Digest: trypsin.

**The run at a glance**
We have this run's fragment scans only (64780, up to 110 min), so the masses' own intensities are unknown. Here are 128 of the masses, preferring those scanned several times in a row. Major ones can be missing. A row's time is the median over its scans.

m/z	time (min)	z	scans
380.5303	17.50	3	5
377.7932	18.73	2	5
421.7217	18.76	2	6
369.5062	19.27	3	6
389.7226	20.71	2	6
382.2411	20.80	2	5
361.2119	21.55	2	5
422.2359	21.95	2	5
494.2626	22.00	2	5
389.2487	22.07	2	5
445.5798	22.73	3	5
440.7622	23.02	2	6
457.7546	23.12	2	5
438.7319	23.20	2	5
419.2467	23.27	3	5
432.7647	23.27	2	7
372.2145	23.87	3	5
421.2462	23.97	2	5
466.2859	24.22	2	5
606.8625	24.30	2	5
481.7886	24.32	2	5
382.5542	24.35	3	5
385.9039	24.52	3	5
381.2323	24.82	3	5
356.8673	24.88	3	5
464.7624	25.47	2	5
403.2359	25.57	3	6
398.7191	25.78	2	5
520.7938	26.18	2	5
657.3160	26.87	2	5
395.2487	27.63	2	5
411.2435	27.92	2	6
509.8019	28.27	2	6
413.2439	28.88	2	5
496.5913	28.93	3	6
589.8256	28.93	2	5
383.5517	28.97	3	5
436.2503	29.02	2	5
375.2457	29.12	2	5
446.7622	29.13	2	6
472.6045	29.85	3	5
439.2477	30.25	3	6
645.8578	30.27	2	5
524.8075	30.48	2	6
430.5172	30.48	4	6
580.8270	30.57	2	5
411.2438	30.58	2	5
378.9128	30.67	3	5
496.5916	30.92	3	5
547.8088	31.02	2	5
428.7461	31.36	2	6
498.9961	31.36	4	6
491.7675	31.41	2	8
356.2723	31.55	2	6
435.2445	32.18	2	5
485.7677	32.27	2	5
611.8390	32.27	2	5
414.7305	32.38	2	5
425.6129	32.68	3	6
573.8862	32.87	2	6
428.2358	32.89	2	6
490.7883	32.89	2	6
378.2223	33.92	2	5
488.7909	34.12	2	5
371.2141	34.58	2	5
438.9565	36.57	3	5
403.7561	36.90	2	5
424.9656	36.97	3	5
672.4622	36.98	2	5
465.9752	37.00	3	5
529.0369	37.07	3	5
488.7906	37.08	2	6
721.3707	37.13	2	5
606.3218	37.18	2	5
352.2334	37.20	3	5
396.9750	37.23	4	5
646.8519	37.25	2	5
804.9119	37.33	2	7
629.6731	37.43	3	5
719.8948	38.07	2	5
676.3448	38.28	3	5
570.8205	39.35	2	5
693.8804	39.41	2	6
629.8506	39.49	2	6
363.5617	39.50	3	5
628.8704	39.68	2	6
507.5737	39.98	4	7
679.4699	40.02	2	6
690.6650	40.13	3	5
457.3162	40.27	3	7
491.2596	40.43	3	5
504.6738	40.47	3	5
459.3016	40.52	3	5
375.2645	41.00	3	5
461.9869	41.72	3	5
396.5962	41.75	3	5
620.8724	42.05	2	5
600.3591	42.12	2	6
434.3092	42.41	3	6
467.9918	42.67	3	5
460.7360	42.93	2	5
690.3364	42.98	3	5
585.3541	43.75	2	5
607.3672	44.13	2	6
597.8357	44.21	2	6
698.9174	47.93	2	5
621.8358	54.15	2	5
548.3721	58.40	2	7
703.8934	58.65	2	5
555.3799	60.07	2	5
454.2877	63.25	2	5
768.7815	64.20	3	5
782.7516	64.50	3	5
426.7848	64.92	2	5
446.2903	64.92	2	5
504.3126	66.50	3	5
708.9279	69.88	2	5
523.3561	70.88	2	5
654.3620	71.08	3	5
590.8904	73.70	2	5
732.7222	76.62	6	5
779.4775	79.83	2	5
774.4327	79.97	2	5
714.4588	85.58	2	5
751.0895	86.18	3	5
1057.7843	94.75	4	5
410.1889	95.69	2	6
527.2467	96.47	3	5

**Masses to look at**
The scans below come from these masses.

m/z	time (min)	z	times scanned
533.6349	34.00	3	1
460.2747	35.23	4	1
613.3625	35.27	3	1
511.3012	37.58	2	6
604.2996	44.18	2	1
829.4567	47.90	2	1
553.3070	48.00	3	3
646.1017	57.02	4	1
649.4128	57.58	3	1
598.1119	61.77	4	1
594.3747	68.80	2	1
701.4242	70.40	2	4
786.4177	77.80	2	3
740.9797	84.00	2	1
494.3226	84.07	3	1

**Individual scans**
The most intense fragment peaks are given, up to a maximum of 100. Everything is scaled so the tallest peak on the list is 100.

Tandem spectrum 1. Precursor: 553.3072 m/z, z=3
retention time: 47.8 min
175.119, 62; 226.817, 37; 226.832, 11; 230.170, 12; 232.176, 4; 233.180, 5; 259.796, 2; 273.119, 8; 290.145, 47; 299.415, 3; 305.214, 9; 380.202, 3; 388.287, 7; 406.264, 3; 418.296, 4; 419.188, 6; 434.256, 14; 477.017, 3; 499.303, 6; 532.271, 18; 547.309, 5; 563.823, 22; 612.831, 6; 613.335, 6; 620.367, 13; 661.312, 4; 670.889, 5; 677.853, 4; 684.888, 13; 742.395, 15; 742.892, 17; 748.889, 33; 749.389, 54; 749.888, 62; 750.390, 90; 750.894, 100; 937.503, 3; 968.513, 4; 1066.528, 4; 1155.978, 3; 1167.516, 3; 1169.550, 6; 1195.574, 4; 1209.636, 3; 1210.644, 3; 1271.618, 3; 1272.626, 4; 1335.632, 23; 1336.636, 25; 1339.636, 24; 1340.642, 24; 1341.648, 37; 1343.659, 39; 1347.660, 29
Shortlist:
  [TMTpro]-EMK[TMTpro]ELEDR (99%)
Fragment matches: y1 (175.12); y2 (290.15); b4 2+ (563.82); y4 (532.27); b7 2+ isotope (742.89); b7 2+ (742.40); b1 (434.26); b5 2+ (620.37); b6 2+ (684.89); whole tag (305.21); y2-NH3 (273.12); y7 2+ isotope (613.34); y7 2+ (612.83); b3 2+ (499.30); y3 (419.19); y6 2+ (547.31); y5 (661.31); a1 (406.26)

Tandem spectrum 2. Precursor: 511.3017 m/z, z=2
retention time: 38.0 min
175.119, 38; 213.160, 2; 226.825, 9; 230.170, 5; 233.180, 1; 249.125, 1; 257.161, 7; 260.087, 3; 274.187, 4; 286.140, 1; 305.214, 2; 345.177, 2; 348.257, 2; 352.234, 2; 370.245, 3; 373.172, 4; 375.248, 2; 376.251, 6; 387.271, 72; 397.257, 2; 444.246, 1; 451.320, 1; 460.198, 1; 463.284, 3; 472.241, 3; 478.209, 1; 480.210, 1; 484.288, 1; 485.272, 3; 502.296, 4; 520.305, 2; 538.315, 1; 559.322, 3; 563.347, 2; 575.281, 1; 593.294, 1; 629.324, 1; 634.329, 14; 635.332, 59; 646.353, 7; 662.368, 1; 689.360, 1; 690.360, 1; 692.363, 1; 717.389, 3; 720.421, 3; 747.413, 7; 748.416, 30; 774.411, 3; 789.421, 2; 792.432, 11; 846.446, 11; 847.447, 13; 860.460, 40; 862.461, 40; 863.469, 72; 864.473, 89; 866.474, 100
Shortlist:
  [TMTpro]-ASGDLVR (95%)
Fragment matches: y3 (387.27); b4 (635.33); y1 (175.12); b5 (748.42); y2-NH3 (257.16); y6 (646.35); b1 (376.25); internal SGDL (373.17); y4 (502.30); y2 (274.19); y3-NH3 (370.25); y4-NH3 (485.27); a5 (720.42); b2 (463.28); internal SGD (260.09); y5 (559.32); b3 (520.31); whole tag (305.21); a1 (348.26); y4-H2O (484.29); y6-NH3 (629.32); internal GDL (286.14)

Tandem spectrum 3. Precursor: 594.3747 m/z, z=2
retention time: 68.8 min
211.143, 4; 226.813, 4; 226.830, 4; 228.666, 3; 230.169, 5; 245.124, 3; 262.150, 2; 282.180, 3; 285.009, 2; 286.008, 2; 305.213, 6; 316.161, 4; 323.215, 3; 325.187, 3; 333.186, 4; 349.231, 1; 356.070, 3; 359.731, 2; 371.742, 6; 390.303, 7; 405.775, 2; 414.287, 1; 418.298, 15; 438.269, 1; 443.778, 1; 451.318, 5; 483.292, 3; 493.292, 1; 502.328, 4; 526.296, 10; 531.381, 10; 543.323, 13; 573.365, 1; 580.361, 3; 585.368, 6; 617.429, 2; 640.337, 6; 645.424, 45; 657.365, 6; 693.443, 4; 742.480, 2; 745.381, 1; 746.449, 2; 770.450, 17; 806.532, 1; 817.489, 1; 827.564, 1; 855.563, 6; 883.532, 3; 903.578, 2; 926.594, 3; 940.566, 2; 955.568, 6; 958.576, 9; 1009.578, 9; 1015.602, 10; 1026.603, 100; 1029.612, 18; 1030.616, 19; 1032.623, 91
Shortlist:
  [TMTpro]-ILNPLASR (99%)
Fragment matches: b3 (645.42); y7 (770.45); b1 (418.30); y5 (543.32); b2 (531.38); y5-NH3 (526.30); a1 (390.30); y6 (657.37); y6-NH3 (640.34); parent-H2O 2+ (585.37); whole tag (305.21); b5 (855.56); y3-NH3 (316.16); y3 (333.19); b6 (926.59); internal PLA (282.18); y2-NH3 (245.12); internal LNP (325.19); y2 (262.15); a3 (617.43); b4 (742.48); a5 (827.56); internal LNPL (438.27)

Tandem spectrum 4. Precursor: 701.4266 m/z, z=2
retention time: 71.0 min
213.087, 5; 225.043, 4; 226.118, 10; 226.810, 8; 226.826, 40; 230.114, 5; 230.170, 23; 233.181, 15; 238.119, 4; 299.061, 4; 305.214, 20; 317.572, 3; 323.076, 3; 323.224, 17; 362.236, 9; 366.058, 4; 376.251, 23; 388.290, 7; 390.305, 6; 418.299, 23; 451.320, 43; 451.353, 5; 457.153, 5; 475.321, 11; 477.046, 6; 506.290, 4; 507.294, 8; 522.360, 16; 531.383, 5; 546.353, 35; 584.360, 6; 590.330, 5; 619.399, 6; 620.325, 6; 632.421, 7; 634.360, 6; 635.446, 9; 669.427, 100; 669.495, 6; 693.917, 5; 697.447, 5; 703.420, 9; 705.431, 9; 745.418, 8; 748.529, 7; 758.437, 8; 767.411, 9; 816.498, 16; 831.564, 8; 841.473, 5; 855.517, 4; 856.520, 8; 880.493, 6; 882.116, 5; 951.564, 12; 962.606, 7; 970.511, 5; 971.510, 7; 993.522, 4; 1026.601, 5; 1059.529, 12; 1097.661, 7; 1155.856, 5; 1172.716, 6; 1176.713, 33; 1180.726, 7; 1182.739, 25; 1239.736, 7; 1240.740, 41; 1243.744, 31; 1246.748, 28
Shortlist:
  [TMTpro]-AMM[Oxidation]LLAK[TMTpro] (90%)
Fragment matches: parent-CH4SO 2+ (669.43); y1 (451.32); b1 (376.25); whole tag (305.21); y2 (522.36); b5-CH4SO (816.50); y3 (635.45); b4 (767.41); y5-CH4SO (831.56); b2 (507.29); y6-CH4SO (962.61); y4 (748.53); b5 (880.49); b3-CH4SO (590.33); y6 (1026.60)

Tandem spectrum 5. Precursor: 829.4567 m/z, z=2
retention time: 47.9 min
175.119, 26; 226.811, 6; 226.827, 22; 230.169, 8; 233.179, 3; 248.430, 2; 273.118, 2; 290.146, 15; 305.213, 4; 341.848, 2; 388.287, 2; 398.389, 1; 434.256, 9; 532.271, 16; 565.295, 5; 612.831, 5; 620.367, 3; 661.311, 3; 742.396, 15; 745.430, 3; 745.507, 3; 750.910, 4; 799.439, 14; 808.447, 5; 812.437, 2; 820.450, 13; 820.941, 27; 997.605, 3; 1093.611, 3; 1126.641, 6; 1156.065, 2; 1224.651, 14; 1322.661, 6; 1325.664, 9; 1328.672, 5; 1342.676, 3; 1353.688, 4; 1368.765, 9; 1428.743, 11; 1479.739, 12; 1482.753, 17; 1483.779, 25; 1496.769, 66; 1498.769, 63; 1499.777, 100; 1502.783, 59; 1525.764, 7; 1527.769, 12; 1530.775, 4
The same neutral mass as scan 1, in a different charge state and at about the same time. Shared peaks include that scan's b1, b5 2+, b7 2+, y1, y2, y4, y5 and y7 2+.
Shortlist:
  [TMTpro]-EMK[TMTpro]ELEDR (99%)
Fragment matches: parent-NH3 2+ (820.94); y1 (175.12); b7 (1483.78); y4 (532.27); b7 2+ (742.40); y2 (290.15); y7 (1224.65); parent-H2O 2+ (820.45); b1 (434.26); b6 (1368.77); b4 (1126.64); y7 2+ (612.83); b2 (565.30); whole tag (305.21); b3 (997.61); b5 2+ (620.37); y6 (1093.61); y5 (661.31); y2-NH3 (273.12)

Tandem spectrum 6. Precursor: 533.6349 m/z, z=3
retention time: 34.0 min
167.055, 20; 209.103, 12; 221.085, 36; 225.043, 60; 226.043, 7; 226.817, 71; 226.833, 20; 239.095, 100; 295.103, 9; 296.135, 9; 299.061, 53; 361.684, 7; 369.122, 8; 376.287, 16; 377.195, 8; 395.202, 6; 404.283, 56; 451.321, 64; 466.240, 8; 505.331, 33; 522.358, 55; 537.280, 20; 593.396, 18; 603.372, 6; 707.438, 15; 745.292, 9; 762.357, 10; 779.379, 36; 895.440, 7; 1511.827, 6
Shortlist:
  AHSVAAQGGINAAK[TMTpro] (99%)
Fragment matches: y1 (451.32); y2 (522.36); b9 (779.38); y2-NH3 (505.33); b6 (537.28); y3 (593.40); y4 (707.44); b2 (209.10); b9-NH3 (762.36); b3 (296.14); b5 (466.24); b4-H2O (377.20); b8 2+ (361.68); b4 (395.20)

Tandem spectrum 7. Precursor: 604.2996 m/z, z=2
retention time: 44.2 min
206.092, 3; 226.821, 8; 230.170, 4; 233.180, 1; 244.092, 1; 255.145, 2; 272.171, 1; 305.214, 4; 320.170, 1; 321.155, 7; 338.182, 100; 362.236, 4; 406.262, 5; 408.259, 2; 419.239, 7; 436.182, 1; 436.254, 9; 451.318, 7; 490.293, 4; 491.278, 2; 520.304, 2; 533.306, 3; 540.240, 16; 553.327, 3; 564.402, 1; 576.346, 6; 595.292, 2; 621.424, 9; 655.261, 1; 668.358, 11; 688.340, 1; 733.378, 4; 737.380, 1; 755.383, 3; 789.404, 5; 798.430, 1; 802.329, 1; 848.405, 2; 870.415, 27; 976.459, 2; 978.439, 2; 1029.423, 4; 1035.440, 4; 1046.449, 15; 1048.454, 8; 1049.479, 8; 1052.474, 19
Shortlist:
  [TMTpro]-TFDSDYR (98%)
Fragment matches: y2 (338.18); b5 (870.42); y4 (540.24); b3 (668.36); y2-NH3 (321.16); b1 (406.26); whole tag (305.21); b2 (553.33); b4 (755.38); parent-H2O 2+ (595.29); y2-H2O (320.17); y3-NH3 (436.18); b4-H2O (737.38); y5 (655.26); y6 (802.33)
Further peaks fit a co-eluting peptide: [TMTpro]-GQNEDQNVGIK[TMTpro] [z=3] - y1 (451.32); b2 (490.29); y2 (564.40); y3 (621.42); b4 (733.38); b5 (848.41); b6 (976.46)

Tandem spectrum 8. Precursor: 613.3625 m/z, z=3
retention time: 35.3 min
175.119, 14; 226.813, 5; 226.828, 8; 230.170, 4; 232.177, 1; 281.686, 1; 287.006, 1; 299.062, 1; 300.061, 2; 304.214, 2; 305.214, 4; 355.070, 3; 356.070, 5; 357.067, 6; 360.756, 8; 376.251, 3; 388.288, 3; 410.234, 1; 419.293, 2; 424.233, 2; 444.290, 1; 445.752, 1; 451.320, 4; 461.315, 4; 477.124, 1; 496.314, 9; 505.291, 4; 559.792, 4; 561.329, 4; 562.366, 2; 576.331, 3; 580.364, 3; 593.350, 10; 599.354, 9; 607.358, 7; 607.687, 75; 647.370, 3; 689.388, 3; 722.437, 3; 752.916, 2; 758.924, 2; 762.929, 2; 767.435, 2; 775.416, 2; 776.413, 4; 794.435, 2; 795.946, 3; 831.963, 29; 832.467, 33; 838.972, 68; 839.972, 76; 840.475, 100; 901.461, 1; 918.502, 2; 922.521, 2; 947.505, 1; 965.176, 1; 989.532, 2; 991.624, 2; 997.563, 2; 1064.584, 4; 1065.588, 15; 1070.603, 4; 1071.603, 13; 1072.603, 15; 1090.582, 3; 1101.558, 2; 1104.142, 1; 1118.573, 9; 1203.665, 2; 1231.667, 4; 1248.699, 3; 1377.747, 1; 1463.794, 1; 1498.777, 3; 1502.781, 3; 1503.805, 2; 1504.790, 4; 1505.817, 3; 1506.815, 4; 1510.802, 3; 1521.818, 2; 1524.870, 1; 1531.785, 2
Shortlist:
  [TMTpro]-REQEAAELK[TMTpro]R (99%)
Fragment matches: parent-NH3 3+ (607.69); y1 (175.12); b7 (1118.57); y6 2+ (496.31); y3 2+ (360.76); parent-H2O 3+ (607.36); b7 2+ (559.79); whole tag (305.21); b8 (1231.67); b1 (461.32); a7 (1090.58); y9 2+ (689.39); a8 (1203.67); b4 2+ (424.23); a2 (562.37); y6 (991.62); y2 2+ (304.21); b7-NH3 (1101.56); b6 (989.53); b5 (918.50); b5-NH3 (901.46)

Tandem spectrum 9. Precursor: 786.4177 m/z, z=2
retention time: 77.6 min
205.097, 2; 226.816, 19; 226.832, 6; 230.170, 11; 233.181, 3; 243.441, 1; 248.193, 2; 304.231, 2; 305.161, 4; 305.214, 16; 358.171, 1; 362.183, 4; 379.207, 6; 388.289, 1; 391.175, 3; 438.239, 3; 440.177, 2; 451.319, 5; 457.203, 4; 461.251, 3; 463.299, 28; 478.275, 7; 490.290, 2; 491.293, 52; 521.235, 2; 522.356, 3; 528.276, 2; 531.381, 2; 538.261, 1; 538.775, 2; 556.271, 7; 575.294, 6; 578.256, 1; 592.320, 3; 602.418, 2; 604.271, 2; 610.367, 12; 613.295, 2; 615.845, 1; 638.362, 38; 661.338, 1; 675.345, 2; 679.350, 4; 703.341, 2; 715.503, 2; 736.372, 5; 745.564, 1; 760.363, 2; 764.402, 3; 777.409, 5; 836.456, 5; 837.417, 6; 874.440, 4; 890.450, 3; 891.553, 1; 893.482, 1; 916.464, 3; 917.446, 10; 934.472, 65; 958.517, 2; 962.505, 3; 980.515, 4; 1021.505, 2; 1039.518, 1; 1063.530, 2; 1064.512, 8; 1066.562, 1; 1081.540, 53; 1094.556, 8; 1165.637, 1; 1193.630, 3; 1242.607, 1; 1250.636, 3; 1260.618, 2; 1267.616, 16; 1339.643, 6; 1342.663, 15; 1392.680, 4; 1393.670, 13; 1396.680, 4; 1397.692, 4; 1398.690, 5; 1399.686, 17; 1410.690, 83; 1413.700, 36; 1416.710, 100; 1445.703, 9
Shortlist:
  [TMTpro]-WFPTGSNVGFR (99%)
Fragment matches: y9 (934.47); y10 (1081.54); b1 (491.29); b2 (638.36); a1 (463.30); whole tag (305.21); a2 (610.37); y9-NH3 (917.45); b7 (1094.56); y10-NH3 (1064.51); y4 (478.28); internal PTGSNV (556.27); y5-NH3 (575.29); y8 (837.42); y3 (379.21); y7 (736.37); b4 (836.46); parent-H2O 2+ (777.41); b6 (980.52); internal PTGSN (457.20); y6 (679.35); y3-NH3 (362.18); y2-NH3 (305.16); y9-H2O (916.46); y4-NH3 (461.25); y5 (592.32); b9 (1250.64); b8 (1193.63); b6-H2O (962.51); y10-H2O (1063.53); internal GF (205.10); b5 (893.48); internal GSNV (358.17); a7 (1066.56); y6-H2O (661.34)

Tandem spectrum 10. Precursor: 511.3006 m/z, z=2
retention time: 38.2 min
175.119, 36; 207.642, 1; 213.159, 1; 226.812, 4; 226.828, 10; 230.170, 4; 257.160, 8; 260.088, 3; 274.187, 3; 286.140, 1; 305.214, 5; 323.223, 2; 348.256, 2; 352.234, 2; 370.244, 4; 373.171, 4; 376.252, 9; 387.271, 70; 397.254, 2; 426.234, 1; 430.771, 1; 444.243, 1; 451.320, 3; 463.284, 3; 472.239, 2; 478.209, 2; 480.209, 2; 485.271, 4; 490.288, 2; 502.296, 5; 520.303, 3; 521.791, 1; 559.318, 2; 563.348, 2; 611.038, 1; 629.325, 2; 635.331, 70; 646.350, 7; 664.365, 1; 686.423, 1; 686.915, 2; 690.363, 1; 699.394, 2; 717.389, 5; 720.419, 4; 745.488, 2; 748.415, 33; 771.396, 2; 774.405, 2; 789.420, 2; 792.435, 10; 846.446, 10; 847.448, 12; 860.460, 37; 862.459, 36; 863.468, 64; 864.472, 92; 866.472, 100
Same precursor as scan 2 and at about the same time. Recurring here: that scan's b4, b5, y1, y2, y3, y4, y5 and y6.
Shortlist:
  [TMTpro]-ASGDLVR (95%)
Fragment matches: y3 (387.27); b4 (635.33); y1 (175.12); b5 (748.42); b1 (376.25); y2-NH3 (257.16); y6 (646.35); whole tag (305.21); y4 (502.30); y3-NH3 (370.24); y4-NH3 (485.27); a5 (720.42); internal SGDL (373.17); b2 (463.28); b3 (520.30); y2 (274.19); internal SGD (260.09); a1 (348.26); y6-NH3 (629.33); y5 (559.32); internal GDL (286.14)

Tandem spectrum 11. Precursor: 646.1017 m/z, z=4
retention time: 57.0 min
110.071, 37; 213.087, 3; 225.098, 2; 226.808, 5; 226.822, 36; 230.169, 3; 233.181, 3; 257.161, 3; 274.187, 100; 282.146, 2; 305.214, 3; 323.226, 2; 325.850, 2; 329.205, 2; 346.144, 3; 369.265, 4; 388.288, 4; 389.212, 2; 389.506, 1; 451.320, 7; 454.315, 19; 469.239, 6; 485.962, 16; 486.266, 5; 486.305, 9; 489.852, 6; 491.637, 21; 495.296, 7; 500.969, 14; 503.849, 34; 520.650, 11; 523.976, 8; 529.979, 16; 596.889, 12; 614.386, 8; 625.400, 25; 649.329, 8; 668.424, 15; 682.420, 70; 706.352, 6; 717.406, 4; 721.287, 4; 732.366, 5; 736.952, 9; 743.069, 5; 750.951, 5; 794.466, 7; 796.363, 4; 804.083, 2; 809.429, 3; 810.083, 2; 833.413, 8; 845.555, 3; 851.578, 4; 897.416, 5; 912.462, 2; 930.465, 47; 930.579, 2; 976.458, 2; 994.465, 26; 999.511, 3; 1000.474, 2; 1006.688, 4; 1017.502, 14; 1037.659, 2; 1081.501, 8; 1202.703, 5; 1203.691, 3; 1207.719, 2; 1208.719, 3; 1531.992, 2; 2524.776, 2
Shortlist:
  [TMTpro]-K[TMTpro]VAVWGNHSPTM[Oxidation]YPDVR (99%)
Fragment matches: y2 (274.19); b7 2+ (682.42); y8-CH4SO (930.47); immonium H (110.07); b4 2+ (503.85); y8 (994.47); b6 2+ (625.40); b3 2+ (454.32); b9 3+ (529.98); y9-CH4SO (1017.50); b8 3+ (500.97); b5 2+ (596.89); y5 (649.33); y7-CH4SO (833.41); y9 (1081.50); b9 2+ (794.47); y4-NH3 (469.24); y6-CH4SO (732.37); b8 2+ (750.95); y4 (486.27); y7 (897.42); internal PTM[Oxidation]YPD (721.29); b4 (1006.69); b1 2+ (369.27); y6 (796.36); whole tag (305.21); y2-NH3 (257.16); internal PD (213.09); internal PTM[Oxidation] (346.14); y8-H2O (976.46); internal HS (225.10); y3 (389.21)

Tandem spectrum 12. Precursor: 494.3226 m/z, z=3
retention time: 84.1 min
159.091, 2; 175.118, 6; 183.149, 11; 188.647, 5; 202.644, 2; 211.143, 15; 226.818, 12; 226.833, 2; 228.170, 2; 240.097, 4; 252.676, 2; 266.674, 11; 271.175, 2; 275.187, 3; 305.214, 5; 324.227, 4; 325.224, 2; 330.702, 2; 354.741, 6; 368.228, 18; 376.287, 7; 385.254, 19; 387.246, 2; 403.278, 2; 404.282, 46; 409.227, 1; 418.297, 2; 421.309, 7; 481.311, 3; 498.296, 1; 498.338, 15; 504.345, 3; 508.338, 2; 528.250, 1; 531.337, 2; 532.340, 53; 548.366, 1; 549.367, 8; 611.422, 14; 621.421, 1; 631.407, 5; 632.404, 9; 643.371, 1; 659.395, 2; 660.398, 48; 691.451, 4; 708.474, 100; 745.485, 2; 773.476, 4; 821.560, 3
Shortlist:
  [TMTpro]-VQQLPLLPLR (99%)
Fragment matches: y6 (708.47); b2 (532.34); b3 (660.40); b1 (404.28); y3 (385.25); y3-NH3 (368.23); internal LP (211.14); y4 (498.34); y5 (611.42); internal LP-CO (183.15); a3 (632.40); a1 (376.29); y1 (175.12); y6 2+ (354.74); whole tag (305.21); b4 (773.48); y6-NH3 (691.45); internal LPL (324.23); y7 (821.56); y4-NH3 (481.31); a2 (504.35); a4 (745.49); y2-NH3 (271.18); b3-NH3 (643.37)

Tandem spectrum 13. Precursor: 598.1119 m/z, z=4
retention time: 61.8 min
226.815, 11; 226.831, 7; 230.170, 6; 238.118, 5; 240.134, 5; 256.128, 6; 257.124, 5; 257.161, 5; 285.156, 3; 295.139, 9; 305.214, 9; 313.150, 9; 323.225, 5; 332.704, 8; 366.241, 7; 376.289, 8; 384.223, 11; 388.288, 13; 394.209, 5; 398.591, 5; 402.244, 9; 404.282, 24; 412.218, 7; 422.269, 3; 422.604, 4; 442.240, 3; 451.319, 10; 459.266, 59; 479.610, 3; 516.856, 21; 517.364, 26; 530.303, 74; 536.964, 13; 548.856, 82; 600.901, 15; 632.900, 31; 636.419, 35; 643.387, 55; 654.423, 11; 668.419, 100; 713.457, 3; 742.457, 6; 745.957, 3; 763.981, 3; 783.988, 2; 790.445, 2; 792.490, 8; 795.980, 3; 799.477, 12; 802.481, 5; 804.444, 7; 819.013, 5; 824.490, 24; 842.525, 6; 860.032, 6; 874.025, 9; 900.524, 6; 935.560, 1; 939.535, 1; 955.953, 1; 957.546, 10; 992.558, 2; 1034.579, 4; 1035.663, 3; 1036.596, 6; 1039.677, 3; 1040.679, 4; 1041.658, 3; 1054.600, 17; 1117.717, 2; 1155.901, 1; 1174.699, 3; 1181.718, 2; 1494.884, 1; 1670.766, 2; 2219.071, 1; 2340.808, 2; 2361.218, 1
Shortlist:
  [TMTpro]-VIM[Oxidation]K[TMTpro]PAAPGTGVIAGGAVR (99%)
Fragment matches: b7 2+ (668.42); b4 2+ (548.86); y6 (530.30); y5 (459.27); y7 (643.39); b6 2+ (632.90); b2 (517.36); b11 2+ (824.49); b1 (404.28); y12 (1054.60); y9 (799.48); y11 (957.55); internal PGTG (313.15); y4 (402.24); b12 2+ (874.03); whole tag (305.21); a1 (376.29); internal PGTGV (412.22); internal PGT (256.13); y12-H2O (1036.60); y8 (742.46); y10 (900.52); internal AGGA (257.12); internal PGT-H2O (238.12); internal PAAPG (394.21); internal PAA (240.13); y2-NH3 (257.16); internal GGAV (285.16); b10 2+ (795.98); y5-NH3 (442.24); y11-H2O (939.54)

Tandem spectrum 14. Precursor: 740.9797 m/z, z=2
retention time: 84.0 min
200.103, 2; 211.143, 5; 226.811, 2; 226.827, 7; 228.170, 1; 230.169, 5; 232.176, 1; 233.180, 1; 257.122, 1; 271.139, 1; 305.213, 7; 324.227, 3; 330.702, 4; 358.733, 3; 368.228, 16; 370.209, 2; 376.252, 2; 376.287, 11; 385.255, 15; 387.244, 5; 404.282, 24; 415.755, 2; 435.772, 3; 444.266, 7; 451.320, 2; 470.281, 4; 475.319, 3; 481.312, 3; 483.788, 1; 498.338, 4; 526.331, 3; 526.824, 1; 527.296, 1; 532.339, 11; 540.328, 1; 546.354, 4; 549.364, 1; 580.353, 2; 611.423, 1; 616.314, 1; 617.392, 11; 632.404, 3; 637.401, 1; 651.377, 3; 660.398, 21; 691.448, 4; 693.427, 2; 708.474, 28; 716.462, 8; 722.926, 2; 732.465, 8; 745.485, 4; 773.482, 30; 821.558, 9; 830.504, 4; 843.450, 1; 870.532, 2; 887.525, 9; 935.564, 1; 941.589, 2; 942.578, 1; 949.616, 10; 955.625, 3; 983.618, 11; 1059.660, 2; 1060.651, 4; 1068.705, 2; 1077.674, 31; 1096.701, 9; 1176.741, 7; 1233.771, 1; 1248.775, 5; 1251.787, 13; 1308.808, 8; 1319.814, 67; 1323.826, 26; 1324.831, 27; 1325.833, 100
Same neutral mass as scan 12, at another charge and at about the same time. The peaks in common include that scan's b2, b3, b4, y3, y4, y5, y6 and y7.
Shortlist:
  [TMTpro]-VQQLPLLPLR (99%)
Fragment matches: y9 (1077.67); b4 (773.48); y6 (708.47); b1 (404.28); b3 (660.40); y3-NH3 (368.23); y3 (385.26); b6 (983.62); b2 (532.34); a1 (376.29); y8 (949.62); b7 (1096.70); y7 (821.56); parent-NH3 2+ (732.47); whole tag (305.21); internal LP (211.14); y9-NH3 (1060.65); a4 (745.49); y4 (498.34); y6-NH3 (691.45); y4-NH3 (481.31); a6 (955.63); a3 (632.40); internal LPL (324.23); b5 (870.53); a7 (1068.71); internal QQL (370.21); y5 (611.42); internal QQ (257.12)

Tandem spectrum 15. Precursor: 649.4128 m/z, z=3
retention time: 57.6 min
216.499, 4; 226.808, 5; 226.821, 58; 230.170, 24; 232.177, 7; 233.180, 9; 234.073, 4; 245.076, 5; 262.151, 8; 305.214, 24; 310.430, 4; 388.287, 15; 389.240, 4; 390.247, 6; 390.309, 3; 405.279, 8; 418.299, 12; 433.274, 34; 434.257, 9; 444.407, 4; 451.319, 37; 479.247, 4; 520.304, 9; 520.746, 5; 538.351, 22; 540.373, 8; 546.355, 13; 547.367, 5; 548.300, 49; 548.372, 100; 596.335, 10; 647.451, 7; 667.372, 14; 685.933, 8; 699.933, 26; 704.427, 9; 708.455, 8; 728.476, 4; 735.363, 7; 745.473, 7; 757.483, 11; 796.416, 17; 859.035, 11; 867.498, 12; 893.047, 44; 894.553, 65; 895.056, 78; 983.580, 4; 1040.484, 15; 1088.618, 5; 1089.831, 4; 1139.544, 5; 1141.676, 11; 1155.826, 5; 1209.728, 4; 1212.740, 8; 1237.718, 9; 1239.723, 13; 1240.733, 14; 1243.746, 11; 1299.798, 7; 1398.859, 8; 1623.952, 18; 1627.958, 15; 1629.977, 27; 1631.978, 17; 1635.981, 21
Shortlist:
  [TMTpro]-QLTGYK[TMTpro]VPK[TMTpro] (99%)
Fragment matches: y2 (548.37); y1 (451.32); b1 (433.27); b7 2+ (699.93); whole tag (305.21); b2 (546.36); b5 (867.50); y8 2+ (757.48); b4 (704.43); y4 2+ (540.37); a1 (405.28); b7 (1398.86); y3 (647.45); b6 (1299.80)

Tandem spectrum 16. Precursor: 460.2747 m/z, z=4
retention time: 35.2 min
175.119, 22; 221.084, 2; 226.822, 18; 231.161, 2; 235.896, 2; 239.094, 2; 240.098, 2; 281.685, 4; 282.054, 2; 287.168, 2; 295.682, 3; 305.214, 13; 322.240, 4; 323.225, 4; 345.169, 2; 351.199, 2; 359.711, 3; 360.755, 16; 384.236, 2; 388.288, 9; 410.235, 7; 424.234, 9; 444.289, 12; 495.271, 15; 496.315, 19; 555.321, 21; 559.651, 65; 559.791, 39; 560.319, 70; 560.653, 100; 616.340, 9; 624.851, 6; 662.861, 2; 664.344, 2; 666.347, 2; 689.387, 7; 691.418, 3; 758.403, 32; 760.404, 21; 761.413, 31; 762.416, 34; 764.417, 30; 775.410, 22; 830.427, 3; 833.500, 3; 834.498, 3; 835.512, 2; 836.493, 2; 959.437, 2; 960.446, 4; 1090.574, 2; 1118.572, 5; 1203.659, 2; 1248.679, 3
Same neutral mass as scan 8, in a different charge state and at about the same time. The peaks in common include that scan's b4 2+, b7, b7 2+, y1, y3 2+, y6 2+ and y9 2+.
Shortlist:
  [TMTpro]-REQEAAELK[TMTpro]R (99%)
Fragment matches: b7 2+ (559.79); y1 (175.12); b9 3+ (555.32); y6 2+ (496.32); y3 2+ (360.76); b6 2+ (495.27); whole tag (305.21); b4 2+ (424.23); y9 2+ (689.39); b7 (1118.57); b4-NH3 (830.43); b2 2+ (295.68); b3 2+ (359.71); b1 2+ (231.16); b3-NH3 2+ (351.20); a7 (1090.57); b2-NH3 2+ (287.17)

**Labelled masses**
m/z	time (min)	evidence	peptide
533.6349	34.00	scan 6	AHSVAAQGGINAAK[TMTpro]
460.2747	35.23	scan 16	[TMTpro]-REQEAAELK[TMTpro]R
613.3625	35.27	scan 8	[TMTpro]-REQEAAELK[TMTpro]R
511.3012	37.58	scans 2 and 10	[TMTpro]-ASGDLVR
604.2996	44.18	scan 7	[TMTpro]-TFDSDYR
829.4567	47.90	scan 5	[TMTpro]-EMK[TMTpro]ELEDR
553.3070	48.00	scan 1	[TMTpro]-EMK[TMTpro]ELEDR
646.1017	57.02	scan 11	[TMTpro]-K[TMTpro]VAVWGNHSPTM[Oxidation]YPDVR
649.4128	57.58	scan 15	[TMTpro]-QLTGYK[TMTpro]VPK[TMTpro]
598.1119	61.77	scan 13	[TMTpro]-VIM[Oxidation]K[TMTpro]PAAPGTGVIAGGAVR
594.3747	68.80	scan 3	[TMTpro]-ILNPLASR
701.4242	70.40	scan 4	[TMTpro]-AMM[Oxidation]LLAK[TMTpro]
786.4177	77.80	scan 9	[TMTpro]-WFPTGSNVGFR
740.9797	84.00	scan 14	[TMTpro]-VQQLPLLPLR
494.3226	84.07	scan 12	[TMTpro]-VQQLPLLPLR